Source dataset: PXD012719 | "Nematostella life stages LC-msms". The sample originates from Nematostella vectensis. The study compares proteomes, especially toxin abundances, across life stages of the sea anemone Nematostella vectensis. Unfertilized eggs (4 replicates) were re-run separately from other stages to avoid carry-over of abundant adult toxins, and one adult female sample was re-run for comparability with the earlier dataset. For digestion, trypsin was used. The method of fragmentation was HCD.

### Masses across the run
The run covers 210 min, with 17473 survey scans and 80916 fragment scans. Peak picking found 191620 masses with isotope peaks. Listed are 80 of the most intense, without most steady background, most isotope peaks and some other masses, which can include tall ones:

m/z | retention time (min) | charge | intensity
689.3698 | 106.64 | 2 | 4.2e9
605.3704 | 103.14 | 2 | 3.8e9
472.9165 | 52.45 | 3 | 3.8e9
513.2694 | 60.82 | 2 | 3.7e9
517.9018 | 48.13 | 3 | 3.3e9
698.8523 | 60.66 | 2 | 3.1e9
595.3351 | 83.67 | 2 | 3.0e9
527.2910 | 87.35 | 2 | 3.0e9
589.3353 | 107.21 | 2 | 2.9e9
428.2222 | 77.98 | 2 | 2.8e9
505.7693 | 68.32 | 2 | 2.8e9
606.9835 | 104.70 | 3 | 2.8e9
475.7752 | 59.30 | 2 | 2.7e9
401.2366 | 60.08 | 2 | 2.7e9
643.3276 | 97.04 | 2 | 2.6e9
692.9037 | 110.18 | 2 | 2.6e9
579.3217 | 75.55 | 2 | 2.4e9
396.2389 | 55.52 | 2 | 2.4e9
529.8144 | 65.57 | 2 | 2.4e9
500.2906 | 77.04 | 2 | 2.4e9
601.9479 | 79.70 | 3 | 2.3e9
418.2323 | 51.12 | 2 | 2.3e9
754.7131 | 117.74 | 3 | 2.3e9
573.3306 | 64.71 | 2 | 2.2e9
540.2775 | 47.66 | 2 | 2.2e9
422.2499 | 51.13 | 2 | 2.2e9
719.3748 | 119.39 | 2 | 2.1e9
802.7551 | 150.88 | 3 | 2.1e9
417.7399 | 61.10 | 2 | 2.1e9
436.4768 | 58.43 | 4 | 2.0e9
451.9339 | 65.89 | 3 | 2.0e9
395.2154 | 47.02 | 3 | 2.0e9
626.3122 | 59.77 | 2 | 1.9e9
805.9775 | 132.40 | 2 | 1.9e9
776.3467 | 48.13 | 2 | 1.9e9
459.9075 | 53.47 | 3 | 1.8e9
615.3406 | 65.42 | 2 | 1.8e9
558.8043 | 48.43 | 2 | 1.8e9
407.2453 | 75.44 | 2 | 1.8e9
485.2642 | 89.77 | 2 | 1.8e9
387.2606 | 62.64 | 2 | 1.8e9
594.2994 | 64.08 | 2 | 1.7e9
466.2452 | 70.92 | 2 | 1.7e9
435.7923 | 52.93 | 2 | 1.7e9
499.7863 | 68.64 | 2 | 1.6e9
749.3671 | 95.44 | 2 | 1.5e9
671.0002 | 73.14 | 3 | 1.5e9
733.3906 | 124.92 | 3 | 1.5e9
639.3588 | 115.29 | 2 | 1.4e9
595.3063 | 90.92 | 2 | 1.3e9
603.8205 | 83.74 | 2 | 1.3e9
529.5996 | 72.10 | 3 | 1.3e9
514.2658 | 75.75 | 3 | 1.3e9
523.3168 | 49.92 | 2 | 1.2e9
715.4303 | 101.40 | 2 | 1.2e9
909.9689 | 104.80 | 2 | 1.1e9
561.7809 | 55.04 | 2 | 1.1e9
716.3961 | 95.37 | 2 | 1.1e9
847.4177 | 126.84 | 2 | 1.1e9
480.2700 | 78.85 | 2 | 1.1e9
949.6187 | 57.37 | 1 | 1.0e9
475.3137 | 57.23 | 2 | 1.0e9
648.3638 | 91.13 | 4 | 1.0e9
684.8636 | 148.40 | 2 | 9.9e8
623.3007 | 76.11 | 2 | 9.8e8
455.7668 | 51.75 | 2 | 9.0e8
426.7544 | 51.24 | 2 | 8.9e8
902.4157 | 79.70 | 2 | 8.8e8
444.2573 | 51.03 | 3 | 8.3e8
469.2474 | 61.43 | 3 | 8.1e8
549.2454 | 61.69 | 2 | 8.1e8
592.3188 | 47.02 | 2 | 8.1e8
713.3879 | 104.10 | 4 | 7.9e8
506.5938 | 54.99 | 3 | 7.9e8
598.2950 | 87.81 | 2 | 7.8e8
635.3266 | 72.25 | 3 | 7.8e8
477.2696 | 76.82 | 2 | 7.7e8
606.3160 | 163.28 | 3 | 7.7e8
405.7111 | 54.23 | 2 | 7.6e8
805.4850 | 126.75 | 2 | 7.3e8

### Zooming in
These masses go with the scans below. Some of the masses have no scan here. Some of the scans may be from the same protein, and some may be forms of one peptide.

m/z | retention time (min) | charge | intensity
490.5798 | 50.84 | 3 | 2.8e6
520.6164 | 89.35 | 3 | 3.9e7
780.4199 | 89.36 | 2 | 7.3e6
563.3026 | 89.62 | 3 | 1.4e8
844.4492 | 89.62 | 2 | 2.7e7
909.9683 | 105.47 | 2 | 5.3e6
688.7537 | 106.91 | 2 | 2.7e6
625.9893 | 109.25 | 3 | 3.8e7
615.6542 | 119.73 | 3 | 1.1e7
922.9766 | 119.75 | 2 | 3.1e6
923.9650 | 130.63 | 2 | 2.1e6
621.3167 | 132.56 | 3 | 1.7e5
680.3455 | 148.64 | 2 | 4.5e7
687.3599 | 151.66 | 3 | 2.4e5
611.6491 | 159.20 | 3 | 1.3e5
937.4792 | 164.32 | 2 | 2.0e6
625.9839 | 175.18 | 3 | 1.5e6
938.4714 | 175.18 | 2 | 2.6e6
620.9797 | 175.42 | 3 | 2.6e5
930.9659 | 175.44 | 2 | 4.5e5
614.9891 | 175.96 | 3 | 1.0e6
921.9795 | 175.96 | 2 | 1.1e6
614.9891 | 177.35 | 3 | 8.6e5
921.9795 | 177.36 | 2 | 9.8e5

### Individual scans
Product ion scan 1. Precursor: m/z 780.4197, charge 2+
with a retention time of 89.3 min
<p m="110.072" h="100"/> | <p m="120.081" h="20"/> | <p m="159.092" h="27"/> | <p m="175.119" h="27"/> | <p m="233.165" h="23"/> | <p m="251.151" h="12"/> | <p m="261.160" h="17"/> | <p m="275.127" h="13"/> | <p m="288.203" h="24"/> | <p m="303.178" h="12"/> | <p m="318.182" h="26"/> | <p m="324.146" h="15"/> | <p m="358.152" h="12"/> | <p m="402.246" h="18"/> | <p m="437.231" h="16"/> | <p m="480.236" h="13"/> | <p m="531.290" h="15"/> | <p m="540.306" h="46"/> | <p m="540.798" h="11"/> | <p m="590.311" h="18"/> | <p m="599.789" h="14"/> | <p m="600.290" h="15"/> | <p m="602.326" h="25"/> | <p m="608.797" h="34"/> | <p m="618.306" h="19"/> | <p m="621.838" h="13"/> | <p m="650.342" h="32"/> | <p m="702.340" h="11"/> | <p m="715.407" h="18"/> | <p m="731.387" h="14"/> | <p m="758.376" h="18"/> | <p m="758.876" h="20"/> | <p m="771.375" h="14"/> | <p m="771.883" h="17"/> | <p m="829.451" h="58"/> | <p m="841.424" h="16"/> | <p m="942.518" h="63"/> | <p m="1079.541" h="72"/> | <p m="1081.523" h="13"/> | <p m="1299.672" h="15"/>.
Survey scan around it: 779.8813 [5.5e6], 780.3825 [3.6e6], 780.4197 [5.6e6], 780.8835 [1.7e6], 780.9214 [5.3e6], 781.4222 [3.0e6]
Peptide candidates:
#1 FLGYHLNIAEVGAR [0.99]
Annotation:
  175.119 y1
  303.178 y3
  402.246 y4
  531.290 y5
  602.326 y6
  715.407 y7
  829.451 y8
  540.306 y10++
  621.838 y11++
  1299.672 y12
  650.342 y12++
  261.160 b2
  318.182 b3
  618.306 b5
  731.387 b6
  600.290 b5-H2O
  233.165 a2
  590.311 a5
  251.151 HL internal
  358.152 GYH internal
  110.072 immonium H
  120.081 immonium F

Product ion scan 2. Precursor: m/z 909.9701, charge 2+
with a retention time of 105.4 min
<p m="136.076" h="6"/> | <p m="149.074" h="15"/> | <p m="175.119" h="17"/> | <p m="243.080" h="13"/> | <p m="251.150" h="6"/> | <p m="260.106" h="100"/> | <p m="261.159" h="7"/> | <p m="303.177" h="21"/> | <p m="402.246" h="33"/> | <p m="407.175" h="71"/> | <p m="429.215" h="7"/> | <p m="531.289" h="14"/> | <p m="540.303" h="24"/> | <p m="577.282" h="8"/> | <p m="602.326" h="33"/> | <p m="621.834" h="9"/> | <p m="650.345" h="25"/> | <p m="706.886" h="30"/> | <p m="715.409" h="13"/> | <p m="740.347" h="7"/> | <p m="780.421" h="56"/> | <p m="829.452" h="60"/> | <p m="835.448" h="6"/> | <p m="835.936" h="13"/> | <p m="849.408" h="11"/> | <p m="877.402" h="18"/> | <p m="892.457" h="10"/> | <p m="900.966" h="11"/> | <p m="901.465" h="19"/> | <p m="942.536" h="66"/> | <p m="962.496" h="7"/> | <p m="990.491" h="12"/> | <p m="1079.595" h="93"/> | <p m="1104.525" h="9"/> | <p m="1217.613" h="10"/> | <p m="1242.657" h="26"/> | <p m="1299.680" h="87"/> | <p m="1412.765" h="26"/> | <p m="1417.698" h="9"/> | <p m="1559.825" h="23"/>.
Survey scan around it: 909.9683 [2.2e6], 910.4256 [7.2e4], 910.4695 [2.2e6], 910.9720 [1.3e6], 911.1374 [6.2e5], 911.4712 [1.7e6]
Against scan 1, the neutral mass is about 259.10 Da heavier. Recurring here: that scan's y5, y6, y7, y8, y10++, y11++, y12 and y12++. Moved by the same mass: that scan's b3 to 577.282 (b5 here), b5 to 877.402 (b7 here), b6 to 990.491 (b8 here).
Peptide candidates:
#1 MQFLGYHLNIAEVGAR [0.99]
Annotation:
  175.119 y1
  303.177 y3
  402.246 y4
  531.289 y5
  602.326 y6
  715.409 y7
  829.452 y8
  942.536 y9
  1079.595 y10
  540.303 y10++
  1242.657 y11
  621.834 y11++
  1299.680 y12
  650.345 y12++
  1412.765 y13
  706.886 y13++
  1559.825 y14
  780.421 y14++
  260.106 b2
  407.175 b3
  577.282 b5
  740.347 b6
  877.402 b7
  990.491 b8
  1104.525 b9
  1217.613 b10
  1417.698 b12
  835.448 y15-H2O++
  835.936 y15-NH3++
  243.080 b2-NH3
  849.408 a7
  962.496 a8
  900.966 p-H2O++
  901.465 p-NH3++
  251.150 HL internal
  261.159 FL internal
  136.076 immonium Y

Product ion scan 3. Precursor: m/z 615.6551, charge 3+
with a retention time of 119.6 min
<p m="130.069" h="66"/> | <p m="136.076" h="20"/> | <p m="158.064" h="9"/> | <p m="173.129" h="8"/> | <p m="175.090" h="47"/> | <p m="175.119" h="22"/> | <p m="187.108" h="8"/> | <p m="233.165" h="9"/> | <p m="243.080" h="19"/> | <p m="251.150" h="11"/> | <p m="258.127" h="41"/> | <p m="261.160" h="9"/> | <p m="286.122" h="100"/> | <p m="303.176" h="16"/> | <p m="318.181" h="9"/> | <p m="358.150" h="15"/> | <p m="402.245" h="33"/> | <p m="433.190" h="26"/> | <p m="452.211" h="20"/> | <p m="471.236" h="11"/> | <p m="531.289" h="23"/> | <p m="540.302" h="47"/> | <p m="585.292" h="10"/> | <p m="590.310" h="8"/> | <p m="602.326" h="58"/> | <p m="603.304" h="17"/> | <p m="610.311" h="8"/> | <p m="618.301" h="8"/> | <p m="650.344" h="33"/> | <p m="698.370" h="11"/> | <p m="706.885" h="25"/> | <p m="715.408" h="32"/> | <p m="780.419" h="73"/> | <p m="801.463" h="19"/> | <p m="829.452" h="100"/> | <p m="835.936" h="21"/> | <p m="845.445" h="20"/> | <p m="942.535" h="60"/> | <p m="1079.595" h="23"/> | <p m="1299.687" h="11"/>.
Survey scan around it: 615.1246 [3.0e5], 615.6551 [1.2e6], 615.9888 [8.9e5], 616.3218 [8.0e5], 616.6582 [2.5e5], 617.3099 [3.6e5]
Relative to scan 2, this peptide measures about 26.02 Da heavier. Shared peaks include scan 2's y8, y9, y10, y10++, y12, y12++, y13++ and y14++. Shifted by that mass: scan 2's b2 to 286.122, b3 to 433.190.
Peptide candidates:
#1 [Delta:H(2)C(2)]-MQFLGYHLNIAEVGAR [0.85]
#2 other [0.15]
Annotation:
  175.119 y1
  303.176 y3
  402.245 y4
  531.289 y5
  602.326 y6
  715.408 y7
  829.452 y8
  942.535 y9
  1079.595 y10
  540.302 y10++
  1299.687 y12
  650.344 y12++
  706.885 y13++
  780.419 y14++
  158.064 b1
  286.122 b2
  433.190 b3
  452.211 b7++
  585.292 b5-H2O
  130.069 a1
  258.127 a2
  233.165 FL-CO internal
  251.150 HL internal
  261.160 FL internal
  318.181 FLG internal
  358.150 GYH internal
  471.236 LGYH internal
  136.076 immonium Y

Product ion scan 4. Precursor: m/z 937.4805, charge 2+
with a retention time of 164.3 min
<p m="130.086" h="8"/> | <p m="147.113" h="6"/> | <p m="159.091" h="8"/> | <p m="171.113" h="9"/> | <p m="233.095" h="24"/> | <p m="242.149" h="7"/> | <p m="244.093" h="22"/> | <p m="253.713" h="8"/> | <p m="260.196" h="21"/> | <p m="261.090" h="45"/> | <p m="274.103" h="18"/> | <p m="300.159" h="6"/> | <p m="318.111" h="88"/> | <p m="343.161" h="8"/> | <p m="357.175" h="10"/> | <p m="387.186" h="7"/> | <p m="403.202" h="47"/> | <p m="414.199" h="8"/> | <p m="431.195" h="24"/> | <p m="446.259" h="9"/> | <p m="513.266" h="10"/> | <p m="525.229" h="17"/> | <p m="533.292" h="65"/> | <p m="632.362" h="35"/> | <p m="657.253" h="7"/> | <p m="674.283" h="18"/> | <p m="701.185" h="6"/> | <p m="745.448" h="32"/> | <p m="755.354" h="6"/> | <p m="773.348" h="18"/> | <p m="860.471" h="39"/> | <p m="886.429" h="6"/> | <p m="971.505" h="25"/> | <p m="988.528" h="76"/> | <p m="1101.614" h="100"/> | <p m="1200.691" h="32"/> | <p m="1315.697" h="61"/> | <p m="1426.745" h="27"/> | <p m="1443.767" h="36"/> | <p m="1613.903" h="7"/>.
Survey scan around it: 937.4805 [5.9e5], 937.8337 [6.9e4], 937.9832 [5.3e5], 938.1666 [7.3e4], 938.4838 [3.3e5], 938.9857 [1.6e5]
Peptide candidates:
#1 MEGLQDVIQDIVSE[Carbamidomethyl]IK [0.90]
Annotation:
  147.113 y1
  260.196 y2
  446.259 y3
  533.292 y4
  632.362 y5
  745.448 y6
  860.471 y7
  988.528 y8
  1101.614 y9
  1200.691 y10
  1315.697 y11
  1443.767 y12
  261.090 b2
  318.111 b3
  431.195 b4
  674.283 b6
  773.348 b7
  886.429 b8
  130.086 y1-NH3
  971.505 y8-NH3
  1426.745 y12-NH3
  657.253 b6-NH3
  233.095 a2
  403.202 a4
  171.113 GL internal
  242.149 LQ internal
  244.093 QD internal
  274.103 SE[Carbamidomethyl] internal
  343.161 QDV internal
  357.175 LQD internal
  387.186 SE[Carbamidomethyl]I internal
  414.199 GLQD internal

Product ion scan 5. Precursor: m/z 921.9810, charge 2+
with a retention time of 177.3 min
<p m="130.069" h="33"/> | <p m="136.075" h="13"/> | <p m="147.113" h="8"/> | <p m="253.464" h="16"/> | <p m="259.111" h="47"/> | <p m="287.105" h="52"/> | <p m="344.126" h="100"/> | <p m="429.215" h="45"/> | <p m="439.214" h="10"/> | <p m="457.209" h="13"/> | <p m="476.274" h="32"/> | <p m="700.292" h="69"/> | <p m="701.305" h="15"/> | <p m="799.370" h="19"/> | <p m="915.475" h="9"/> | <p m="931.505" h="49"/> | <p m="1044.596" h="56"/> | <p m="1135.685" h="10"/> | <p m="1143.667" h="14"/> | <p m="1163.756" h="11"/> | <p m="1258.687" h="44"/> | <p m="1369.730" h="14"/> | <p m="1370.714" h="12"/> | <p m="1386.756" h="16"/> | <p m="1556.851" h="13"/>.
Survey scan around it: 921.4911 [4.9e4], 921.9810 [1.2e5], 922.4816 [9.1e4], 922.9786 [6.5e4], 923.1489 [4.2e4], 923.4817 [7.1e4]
Peptide candidates:
#1 [Delta:H(2)C(2)]-MEGLQDVIQDIVSEIK [0.80]
#2 other [0.20]
Annotation:
  147.113 y1
  476.274 y4
  931.505 y8
  1044.596 y9
  1143.667 y10
  1258.687 y11
  1386.756 y12
  1556.851 y14
  287.105 b2
  344.126 b3
  457.209 b4
  700.292 b6
  799.370 b7
  1369.730 y12-NH3
  130.069 a1
  259.111 a2
  429.215 a4

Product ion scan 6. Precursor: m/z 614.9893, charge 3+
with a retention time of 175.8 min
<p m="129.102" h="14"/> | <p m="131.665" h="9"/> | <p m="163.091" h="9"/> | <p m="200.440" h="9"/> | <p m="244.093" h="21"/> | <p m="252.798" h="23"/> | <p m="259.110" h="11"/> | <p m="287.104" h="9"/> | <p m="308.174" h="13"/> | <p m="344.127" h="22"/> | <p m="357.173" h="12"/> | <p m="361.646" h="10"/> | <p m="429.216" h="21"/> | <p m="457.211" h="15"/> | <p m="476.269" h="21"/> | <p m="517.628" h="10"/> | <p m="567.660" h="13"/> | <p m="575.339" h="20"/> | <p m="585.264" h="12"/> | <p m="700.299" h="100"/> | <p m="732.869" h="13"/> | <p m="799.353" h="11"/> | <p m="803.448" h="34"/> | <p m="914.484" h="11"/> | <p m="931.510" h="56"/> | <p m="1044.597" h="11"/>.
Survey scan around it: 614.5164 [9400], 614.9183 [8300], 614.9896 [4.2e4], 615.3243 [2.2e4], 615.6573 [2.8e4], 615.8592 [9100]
Peptide candidates:
#1 [Delta:H(2)C(2)]-MEGLQDVIQDIVSEIK [0.85]
#2 other [0.15]
Annotation:
  476.269 y4
  575.339 y5
  803.448 y7
  931.510 y8
  1044.597 y9
  287.104 b2
  344.127 b3
  457.211 b4
  585.264 b5
  700.299 b6
  799.353 b7
  129.102 y1-H2O
  914.484 y8-NH3
  259.110 a2
  429.216 a4
  244.093 QD internal
  357.173 LQD internal

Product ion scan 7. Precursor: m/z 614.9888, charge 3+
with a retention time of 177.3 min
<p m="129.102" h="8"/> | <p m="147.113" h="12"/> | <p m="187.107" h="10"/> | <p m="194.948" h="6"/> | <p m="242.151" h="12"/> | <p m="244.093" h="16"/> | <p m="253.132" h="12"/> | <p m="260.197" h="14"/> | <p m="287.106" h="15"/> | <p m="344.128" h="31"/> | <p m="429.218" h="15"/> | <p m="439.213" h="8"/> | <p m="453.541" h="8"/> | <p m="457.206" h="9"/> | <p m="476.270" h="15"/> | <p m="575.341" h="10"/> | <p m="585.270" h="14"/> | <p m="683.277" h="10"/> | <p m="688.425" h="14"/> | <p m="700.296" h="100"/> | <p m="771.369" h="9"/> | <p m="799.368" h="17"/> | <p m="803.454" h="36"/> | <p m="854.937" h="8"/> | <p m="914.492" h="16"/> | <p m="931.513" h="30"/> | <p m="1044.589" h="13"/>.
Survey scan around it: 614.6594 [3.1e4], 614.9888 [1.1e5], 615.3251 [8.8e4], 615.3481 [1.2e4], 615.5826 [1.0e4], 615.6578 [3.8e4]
The same precursor as scan 6. The peaks in common include scan 6's b5, b6, b7, y4, y5, y7, y8 and y9.
Peptide candidates:
#1 [Delta:H(2)C(2)]-MEGLQDVIQDIVSEIK [0.85]
#2 other [0.15]
Annotation:
  147.113 y1
  260.197 y2
  476.270 y4
  575.341 y5
  688.425 y6
  803.454 y7
  931.513 y8
  1044.589 y9
  287.106 b2
  344.128 b3
  457.206 b4
  585.270 b5
  700.296 b6
  799.368 b7
  129.102 y1-H2O
  914.492 y8-NH3
  683.277 b6-NH3
  429.218 a4
  771.369 a7
  187.107 VS internal
  242.151 LQ internal
  244.093 QD internal

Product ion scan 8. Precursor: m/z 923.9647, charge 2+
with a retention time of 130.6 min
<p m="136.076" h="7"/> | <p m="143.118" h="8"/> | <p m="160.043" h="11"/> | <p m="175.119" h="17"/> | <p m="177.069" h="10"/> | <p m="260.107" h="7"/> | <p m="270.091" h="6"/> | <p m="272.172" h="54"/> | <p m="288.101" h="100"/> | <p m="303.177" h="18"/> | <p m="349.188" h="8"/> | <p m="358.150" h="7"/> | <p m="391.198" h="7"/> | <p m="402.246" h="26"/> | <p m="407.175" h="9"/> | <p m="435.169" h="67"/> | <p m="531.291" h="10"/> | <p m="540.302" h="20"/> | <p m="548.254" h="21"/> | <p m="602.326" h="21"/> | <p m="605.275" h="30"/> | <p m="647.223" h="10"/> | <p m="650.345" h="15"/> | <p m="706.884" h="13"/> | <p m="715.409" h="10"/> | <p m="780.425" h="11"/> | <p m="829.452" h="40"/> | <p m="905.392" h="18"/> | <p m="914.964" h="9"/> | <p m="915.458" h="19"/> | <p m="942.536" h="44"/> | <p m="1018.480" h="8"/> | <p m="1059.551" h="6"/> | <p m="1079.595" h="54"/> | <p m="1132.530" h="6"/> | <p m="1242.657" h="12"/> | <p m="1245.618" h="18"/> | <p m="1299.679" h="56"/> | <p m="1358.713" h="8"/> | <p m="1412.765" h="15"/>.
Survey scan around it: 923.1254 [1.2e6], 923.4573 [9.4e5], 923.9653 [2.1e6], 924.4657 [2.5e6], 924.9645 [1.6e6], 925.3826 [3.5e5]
Relative to scan 2, this peptide measures about 27.99 Da heavier. The peaks in common include scan 2's y10, y10++, y11, y12, y12++, y13, y13++ and y14++. Moved by the same mass: scan 2's b2 to 288.101, b3 to 435.169, b5 to 605.275, b7 to 905.392, b8 to 1018.480.
Peptide candidates:
#1 [Formyl]-MQFLGYHLNIAEVGAR [0.90]
Annotation:
  175.119 y1
  303.177 y3
  402.246 y4
  531.291 y5
  602.326 y6
  715.409 y7
  829.452 y8
  942.536 y9
  1079.595 y10
  540.302 y10++
  1242.657 y11
  1299.679 y12
  650.345 y12++
  1412.765 y13
  706.884 y13++
  780.425 y14++
  160.043 b1
  288.101 b2
  435.169 b3
  548.254 b4
  605.275 b5
  905.392 b7
  1018.480 b8
  1132.530 b9
  1245.618 b10
  270.091 b2-H2O
  260.107 a2
  407.175 a3
  914.964 p-H2O++
  915.458 p-NH3++
  358.150 GYH internal
  136.076 immonium Y

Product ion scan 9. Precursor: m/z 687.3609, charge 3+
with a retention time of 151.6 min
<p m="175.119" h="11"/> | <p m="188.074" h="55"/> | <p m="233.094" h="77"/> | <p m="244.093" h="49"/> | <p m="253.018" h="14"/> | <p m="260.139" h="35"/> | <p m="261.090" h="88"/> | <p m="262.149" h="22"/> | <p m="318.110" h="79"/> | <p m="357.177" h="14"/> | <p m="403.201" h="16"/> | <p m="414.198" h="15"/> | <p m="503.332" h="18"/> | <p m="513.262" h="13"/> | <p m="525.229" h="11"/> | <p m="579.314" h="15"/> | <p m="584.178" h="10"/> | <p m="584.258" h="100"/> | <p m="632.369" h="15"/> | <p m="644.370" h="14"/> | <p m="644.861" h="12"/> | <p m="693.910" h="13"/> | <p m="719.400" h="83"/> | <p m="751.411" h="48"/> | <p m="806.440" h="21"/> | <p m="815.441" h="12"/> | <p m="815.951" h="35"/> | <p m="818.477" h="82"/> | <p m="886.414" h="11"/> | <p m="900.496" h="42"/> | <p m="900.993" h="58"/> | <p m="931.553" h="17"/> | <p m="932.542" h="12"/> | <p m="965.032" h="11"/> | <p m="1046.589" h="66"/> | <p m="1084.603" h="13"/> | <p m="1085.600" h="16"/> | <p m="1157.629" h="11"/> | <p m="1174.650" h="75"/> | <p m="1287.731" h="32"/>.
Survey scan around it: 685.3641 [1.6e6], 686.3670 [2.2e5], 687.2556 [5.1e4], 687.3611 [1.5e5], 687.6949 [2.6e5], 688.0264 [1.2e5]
Against scan 4, this peptide measures about 186.11 Da heavier. The peaks in common include that scan's b2 and b3. Moved by the same mass: that scan's y3 to 632.369 (y5 here), y4 to 719.400 (y6 here), y5 to 818.477 (y7 here), y6 to 931.553 (y8 here), y7 to 1046.589 (y9 here).
Peptide candidates:
#1 MEGLQDVIQDIVSEIKSR [0.99]
Annotation:
  175.119 y1
  262.149 y2
  503.332 y4
  632.369 y5
  719.400 y6
  818.477 y7
  931.553 y8
  1046.589 y9
  1174.650 y10
  1287.731 y11
  644.370 y11++
  693.910 y12++
  751.411 y13++
  815.441 y14++
  900.496 y16++
  965.032 y17++
  261.090 b2
  318.110 b3
  1157.629 y10-NH3
  579.314 y10-NH3++
  806.440 y14-H2O++
  233.094 a2
  244.093 QD internal
  357.177 LQD internal
  414.198 GLQD internal
  900.993 y16++ M+1

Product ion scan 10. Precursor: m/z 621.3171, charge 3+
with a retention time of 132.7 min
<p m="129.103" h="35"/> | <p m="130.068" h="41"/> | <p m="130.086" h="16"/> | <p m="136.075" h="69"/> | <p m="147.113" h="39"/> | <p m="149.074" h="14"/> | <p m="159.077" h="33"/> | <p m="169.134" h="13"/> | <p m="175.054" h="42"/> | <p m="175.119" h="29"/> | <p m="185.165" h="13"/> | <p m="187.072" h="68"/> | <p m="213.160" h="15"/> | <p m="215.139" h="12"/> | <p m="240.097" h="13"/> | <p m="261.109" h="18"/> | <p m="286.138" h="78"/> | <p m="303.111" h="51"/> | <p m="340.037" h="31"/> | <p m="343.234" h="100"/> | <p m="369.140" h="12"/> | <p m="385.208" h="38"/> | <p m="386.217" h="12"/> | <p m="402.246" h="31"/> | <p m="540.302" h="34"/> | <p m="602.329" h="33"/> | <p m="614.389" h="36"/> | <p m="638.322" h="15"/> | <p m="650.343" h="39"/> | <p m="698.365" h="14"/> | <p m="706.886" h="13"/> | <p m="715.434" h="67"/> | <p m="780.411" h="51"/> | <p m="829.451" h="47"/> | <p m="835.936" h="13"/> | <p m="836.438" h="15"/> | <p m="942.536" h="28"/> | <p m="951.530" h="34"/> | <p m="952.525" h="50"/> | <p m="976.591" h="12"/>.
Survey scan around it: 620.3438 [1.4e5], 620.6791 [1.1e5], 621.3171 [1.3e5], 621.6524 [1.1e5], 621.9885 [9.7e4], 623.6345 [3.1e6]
Relative to scan 2, the neutral mass is about 43.00 Da heavier. Shared peaks include scan 2's y1, y4, y6, y8, y9, y10++, y12++ and y13++. Moved by the same mass: that scan's b2 to 303.111.
Peptide candidates:
#1 [Carbamyl]-MQFLGYHLNIAEVGAR [0.90]
Annotation:
  175.119 y1
  402.246 y4
  602.329 y6
  829.451 y8
  942.536 y9
  540.302 y10++
  650.343 y12++
  706.886 y13++
  175.054 b1
  303.111 b2
  698.365 y13-NH3++
  835.936 y15-NH3++
  286.138 EVG internal
  136.075 immonium Y
  836.438 y15-NH3++ M+1

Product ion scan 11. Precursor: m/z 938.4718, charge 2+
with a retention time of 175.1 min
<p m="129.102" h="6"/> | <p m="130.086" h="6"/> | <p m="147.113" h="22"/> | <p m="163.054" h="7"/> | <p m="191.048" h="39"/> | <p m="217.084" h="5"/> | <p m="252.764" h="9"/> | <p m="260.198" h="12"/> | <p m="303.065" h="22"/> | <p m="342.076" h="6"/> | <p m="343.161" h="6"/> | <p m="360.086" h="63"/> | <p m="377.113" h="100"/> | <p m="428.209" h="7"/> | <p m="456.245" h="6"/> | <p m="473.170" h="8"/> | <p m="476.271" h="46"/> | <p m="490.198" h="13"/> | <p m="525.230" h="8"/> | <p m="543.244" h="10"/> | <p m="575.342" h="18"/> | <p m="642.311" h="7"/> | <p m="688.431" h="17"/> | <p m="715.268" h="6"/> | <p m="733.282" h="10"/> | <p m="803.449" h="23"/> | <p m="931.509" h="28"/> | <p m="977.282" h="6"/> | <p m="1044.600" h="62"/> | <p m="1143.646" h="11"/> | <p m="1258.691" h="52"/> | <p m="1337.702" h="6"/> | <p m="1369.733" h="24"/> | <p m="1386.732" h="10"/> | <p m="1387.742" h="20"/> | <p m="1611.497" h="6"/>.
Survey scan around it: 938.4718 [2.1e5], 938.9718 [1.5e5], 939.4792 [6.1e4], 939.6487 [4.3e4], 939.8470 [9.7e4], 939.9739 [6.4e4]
Against scan 6, the neutral mass is about 32.98 Da heavier. The peaks in common include scan 6's y4, y5, y7, y8 and y9. Moved by the same mass: that scan's b3 to 377.113, b4 to 490.198, b6 to 733.282.
Peptide candidates:
#1 [Carbamyl]-M[Oxidation]EGLQDVIQDIVSEIK [0.90]
Annotation:
  147.113 y1
  260.198 y2
  476.271 y4
  575.342 y5
  688.431 y6
  803.449 y7
  931.509 y8
  1044.600 y9
  1258.691 y11
  1386.732 y12
  191.048 b1
  377.113 b3
  490.198 b4
  733.282 b6
  129.102 y1-H2O
  130.086 y1-NH3
  1369.733 y12-NH3
  715.268 b6-H2O
  163.054 a1
  343.161 QDV internal
  456.245 LQDV internal

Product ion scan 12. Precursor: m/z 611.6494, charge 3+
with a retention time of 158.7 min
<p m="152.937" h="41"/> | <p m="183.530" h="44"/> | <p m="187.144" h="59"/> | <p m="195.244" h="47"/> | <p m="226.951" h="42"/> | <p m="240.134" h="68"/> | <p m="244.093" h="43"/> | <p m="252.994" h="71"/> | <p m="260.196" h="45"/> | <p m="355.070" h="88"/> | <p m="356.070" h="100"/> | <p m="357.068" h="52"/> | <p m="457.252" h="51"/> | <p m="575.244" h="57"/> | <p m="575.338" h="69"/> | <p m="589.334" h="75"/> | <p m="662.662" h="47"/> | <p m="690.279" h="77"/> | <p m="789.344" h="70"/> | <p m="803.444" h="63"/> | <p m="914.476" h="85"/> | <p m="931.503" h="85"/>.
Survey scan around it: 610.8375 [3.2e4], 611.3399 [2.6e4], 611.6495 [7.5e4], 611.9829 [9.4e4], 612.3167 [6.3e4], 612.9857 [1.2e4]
Compared with scan 11, this peptide measures about 43.00 Da lighter. Shared peaks include that scan's y2, y5, y7 and y8. Shifted by that mass: that scan's b6 to 690.279.
Peptide candidates:
#1 M[Oxidation]EGLQDVIQDIVSEIK [0.90]
Annotation:
  260.196 y2
  575.338 y5
  803.444 y7
  931.503 y8
  575.244 b5
  690.279 b6
  789.344 b7
  914.476 y8-NH3
  457.252 y8-H2O++
  244.093 QD internal

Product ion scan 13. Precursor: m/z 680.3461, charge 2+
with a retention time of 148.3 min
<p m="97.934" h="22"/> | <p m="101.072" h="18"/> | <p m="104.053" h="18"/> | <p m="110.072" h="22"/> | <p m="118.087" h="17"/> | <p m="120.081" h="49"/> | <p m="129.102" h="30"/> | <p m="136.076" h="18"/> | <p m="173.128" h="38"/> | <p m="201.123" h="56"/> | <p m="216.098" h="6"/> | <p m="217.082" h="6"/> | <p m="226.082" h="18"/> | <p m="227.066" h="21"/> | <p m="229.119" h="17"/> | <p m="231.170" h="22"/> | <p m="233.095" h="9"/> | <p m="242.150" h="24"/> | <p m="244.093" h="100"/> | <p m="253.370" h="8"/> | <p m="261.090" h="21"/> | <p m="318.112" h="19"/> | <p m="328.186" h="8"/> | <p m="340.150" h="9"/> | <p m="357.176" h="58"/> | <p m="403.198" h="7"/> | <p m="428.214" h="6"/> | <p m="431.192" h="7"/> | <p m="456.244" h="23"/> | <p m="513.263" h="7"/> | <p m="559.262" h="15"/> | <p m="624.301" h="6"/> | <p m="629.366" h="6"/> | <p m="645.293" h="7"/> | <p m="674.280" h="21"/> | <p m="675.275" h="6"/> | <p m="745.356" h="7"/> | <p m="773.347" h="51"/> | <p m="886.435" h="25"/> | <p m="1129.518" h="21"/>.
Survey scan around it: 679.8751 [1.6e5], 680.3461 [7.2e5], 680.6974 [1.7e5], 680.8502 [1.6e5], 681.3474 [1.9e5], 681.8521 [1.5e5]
Compared with scan 4, this peptide measures about 514.27 Da lighter. The peaks in common include that scan's b2, b3, b4, b6, b7 and b8.
Peptide candidates:
#1 MEGLQDVIQDIV [0.99]
Annotation:
  118.087 y1
  231.170 y2
  261.090 b2
  318.112 b3
  431.192 b4
  559.262 b5
  674.280 b6
  773.347 b7
  886.435 b8
  1129.518 b10
  328.186 y3-H2O
  456.244 y4-H2O
  233.095 a2
  403.198 a4
  745.356 a7
  357.176 LQD internal
  428.214 EGLQ internal
  101.072 immonium Q
  104.053 immonium M

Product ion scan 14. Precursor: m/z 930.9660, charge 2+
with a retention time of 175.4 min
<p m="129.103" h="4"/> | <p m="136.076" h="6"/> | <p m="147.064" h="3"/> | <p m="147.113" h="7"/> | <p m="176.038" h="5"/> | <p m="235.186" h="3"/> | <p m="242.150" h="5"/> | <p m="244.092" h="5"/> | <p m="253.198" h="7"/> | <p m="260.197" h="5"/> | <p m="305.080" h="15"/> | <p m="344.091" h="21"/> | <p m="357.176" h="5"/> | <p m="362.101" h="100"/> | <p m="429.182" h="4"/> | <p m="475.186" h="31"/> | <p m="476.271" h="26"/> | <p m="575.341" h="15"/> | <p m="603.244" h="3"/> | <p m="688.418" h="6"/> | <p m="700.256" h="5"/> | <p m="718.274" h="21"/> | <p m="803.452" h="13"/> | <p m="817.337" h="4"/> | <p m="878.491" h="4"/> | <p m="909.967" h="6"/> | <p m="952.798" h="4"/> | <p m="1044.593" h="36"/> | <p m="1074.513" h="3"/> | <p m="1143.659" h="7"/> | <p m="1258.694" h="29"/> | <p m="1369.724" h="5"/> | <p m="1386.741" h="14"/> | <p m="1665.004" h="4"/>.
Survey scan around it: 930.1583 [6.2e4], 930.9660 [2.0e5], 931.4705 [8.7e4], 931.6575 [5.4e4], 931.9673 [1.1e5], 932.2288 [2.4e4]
Against scan 12, this peptide measures about 27.99 Da heavier. Shared peaks include scan 12's y2, y5 and y7. Moved by the same mass: that scan's b5 to 603.244, b6 to 718.274, b7 to 817.337.
Peptide candidates:
#1 [Formyl]-M[Oxidation]EGLQDVIQDIVSEIK [0.90]
Annotation:
  147.113 y1
  260.197 y2
  476.271 y4
  575.341 y5
  688.418 y6
  803.452 y7
  1044.593 y9
  1143.659 y10
  1258.694 y11
  1386.741 y12
  176.038 b1
  305.080 b2
  362.101 b3
  475.186 b4
  603.244 b5
  718.274 b6
  817.337 b7
  129.103 y1-H2O
  1369.724 y12-NH3
  344.091 b3-H2O
  700.256 b6-H2O
  242.150 LQ internal
  244.092 QD internal
  357.176 LQD internal

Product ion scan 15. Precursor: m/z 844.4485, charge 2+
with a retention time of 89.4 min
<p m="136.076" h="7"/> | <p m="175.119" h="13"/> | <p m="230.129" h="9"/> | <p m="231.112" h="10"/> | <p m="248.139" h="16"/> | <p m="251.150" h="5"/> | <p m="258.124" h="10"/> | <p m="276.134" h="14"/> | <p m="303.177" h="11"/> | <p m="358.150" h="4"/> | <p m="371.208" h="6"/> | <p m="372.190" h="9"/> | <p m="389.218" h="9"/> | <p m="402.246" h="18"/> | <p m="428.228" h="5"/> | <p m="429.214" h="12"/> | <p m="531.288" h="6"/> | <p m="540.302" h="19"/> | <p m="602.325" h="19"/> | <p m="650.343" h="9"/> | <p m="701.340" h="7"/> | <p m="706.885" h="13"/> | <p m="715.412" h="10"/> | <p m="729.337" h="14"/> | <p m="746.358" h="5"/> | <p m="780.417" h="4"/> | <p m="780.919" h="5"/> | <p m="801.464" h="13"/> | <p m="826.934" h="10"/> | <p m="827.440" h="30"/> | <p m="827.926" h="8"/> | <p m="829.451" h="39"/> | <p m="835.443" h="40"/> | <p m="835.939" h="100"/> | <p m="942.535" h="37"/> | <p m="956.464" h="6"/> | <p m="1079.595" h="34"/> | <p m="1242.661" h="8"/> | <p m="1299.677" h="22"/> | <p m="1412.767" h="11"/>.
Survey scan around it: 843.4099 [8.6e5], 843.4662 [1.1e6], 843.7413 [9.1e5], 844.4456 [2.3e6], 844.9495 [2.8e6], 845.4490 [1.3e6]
Relative to scan 1, the neutral mass is about 128.06 Da heavier. Shared peaks include that scan's y4, y5, y6, y7, y8, y10++, y12 and y12++. Shifted by that mass: that scan's b2 to 389.218 (b3 here), b5 to 746.358 (b6 here).
Peptide candidates:
#1 QFLGYHLNIAEVGAR [0.99]
Annotation:
  175.119 y1
  303.177 y3
  402.246 y4
  531.288 y5
  602.325 y6
  715.412 y7
  829.451 y8
  942.535 y9
  1079.595 y10
  540.302 y10++
  1242.661 y11
  1299.677 y12
  650.343 y12++
  1412.767 y13
  706.885 y13++
  780.417 y14++
  276.134 b2
  389.218 b3
  746.358 b6
  258.124 b2-H2O
  371.208 b3-H2O
  372.190 b3-NH3
  428.228 b4-H2O
  429.214 b4-NH3
  729.337 b6-NH3
  956.464 b8-NH3
  248.139 a2
  835.443 p-H2O++
  835.939 p-NH3++
  251.150 HL internal
  358.150 GYH internal
  136.076 immonium Y
  780.919 y14++ M+1

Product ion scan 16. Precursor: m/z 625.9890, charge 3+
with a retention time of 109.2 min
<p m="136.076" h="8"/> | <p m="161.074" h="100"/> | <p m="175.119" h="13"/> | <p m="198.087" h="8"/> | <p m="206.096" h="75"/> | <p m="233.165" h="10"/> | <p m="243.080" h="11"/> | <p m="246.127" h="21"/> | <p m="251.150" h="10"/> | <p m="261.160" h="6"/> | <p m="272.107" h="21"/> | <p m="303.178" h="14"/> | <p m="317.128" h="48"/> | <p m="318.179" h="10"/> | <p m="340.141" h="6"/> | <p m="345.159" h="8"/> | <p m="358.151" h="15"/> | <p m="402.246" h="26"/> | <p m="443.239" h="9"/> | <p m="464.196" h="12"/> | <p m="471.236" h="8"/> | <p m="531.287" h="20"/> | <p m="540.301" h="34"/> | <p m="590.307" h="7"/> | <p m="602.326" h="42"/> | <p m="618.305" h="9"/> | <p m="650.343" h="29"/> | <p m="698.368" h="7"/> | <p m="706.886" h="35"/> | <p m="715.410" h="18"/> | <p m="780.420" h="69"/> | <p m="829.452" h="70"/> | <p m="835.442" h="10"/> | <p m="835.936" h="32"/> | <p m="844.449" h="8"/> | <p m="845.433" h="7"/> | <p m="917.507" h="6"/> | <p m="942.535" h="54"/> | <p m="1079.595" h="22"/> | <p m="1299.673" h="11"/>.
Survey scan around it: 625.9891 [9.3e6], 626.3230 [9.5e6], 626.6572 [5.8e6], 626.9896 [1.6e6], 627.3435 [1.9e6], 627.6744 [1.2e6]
Relative to scan 2, this peptide measures about 57.02 Da heavier. Recurring here: that scan's y8, y9, y10, y10++, y12, y12++, y13++ and y14++. Moved by the same mass: scan 2's b2 to 317.128, b3 to 464.196.
Peptide candidates:
#1 [Carbamidomethyl]-MQFLGYHLNIAEVGAR [0.75]
#2 M[Carbamidomethyl]QFLGYHLNIAEVGAR [0.15]
Annotation, assuming the first:
  175.119 y1
  303.178 y3
  402.246 y4
  531.287 y5
  602.326 y6
  715.410 y7
  829.452 y8
  942.535 y9
  1079.595 y10
  540.301 y10++
  1299.673 y12
  650.343 y12++
  706.886 y13++
  780.420 y14++
  844.449 y15++
  317.128 b2
  464.196 b3
  698.368 y13-NH3++
  835.442 y15-H2O++
  835.936 y15-NH3++
  161.074 a1
  233.165 FL-CO internal
  251.150 HL internal
  261.160 FL internal
  318.179 FLG internal
  358.151 GYH internal
  471.236 LGYH internal
  136.076 immonium Y

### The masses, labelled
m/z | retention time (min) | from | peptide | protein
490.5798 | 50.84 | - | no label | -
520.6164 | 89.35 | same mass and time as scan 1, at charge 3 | FLGYHLNIAEVGAR | Vitellogenin (A7S177)
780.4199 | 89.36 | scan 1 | FLGYHLNIAEVGAR | Vitellogenin (A7S177)
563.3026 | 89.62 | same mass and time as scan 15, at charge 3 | QFLGYHLNIAEVGAR | Vitellogenin (A7S177)
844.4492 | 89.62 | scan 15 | QFLGYHLNIAEVGAR | Vitellogenin (A7S177)
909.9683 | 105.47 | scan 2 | MQFLGYHLNIAEVGAR | Vitellogenin (A7S177)
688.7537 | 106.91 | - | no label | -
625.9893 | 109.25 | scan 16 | [Carbamidomethyl]-MQFLGYHLNIAEVGAR (site uncertain) | Vitellogenin (A7S177)
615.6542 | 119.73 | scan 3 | [Delta:H(2)C(2)]-MQFLGYHLNIAEVGAR | Vitellogenin (A7S177)
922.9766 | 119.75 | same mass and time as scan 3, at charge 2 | [Delta:H(2)C(2)]-MQFLGYHLNIAEVGAR | Vitellogenin (A7S177)
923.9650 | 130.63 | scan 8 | [Formyl]-MQFLGYHLNIAEVGAR | Vitellogenin (A7S177)
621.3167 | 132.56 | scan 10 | [Carbamyl]-MQFLGYHLNIAEVGAR | Vitellogenin (A7S177)
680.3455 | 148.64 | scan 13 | MEGLQDVIQDIV | Vitellogenin (A7S177)
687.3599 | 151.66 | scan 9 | MEGLQDVIQDIVSEIKSR | Vitellogenin (A7S177)
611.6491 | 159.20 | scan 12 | M[Oxidation]EGLQDVIQDIVSEIK | Vitellogenin (A7S177)
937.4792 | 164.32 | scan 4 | MEGLQDVIQDIVSE[Carbamidomethyl]IK | Vitellogenin (A7S177)
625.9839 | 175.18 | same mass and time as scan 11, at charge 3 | [Carbamyl]-M[Oxidation]EGLQDVIQDIVSEIK | Vitellogenin (A7S177)
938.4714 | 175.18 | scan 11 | [Carbamyl]-M[Oxidation]EGLQDVIQDIVSEIK | Vitellogenin (A7S177)
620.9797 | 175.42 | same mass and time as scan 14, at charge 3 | [Formyl]-M[Oxidation]EGLQDVIQDIVSEIK | Vitellogenin (A7S177)
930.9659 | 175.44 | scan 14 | [Formyl]-M[Oxidation]EGLQDVIQDIVSEIK | Vitellogenin (A7S177)
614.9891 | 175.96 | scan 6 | [Delta:H(2)C(2)]-MEGLQDVIQDIVSEIK | Vitellogenin (A7S177)
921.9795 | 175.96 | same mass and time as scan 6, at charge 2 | [Delta:H(2)C(2)]-MEGLQDVIQDIVSEIK | Vitellogenin (A7S177)
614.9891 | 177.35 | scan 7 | [Delta:H(2)C(2)]-MEGLQDVIQDIVSEIK | Vitellogenin (A7S177)
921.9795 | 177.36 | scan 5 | [Delta:H(2)C(2)]-MEGLQDVIQDIVSEIK (uncertain) | Vitellogenin (A7S177), if the peptide is right

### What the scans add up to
- Scans 1, 2, 3, 4, 6, 7, 8, 9, 10, 11, 12, 13, 14, 15 and 16: 6 peptides of Vitellogenin (NEMVEDRAFT_v1g205229, A7S177). These scans cover residues 752-785 of its 1488 residues. Scan 5 may belong here too.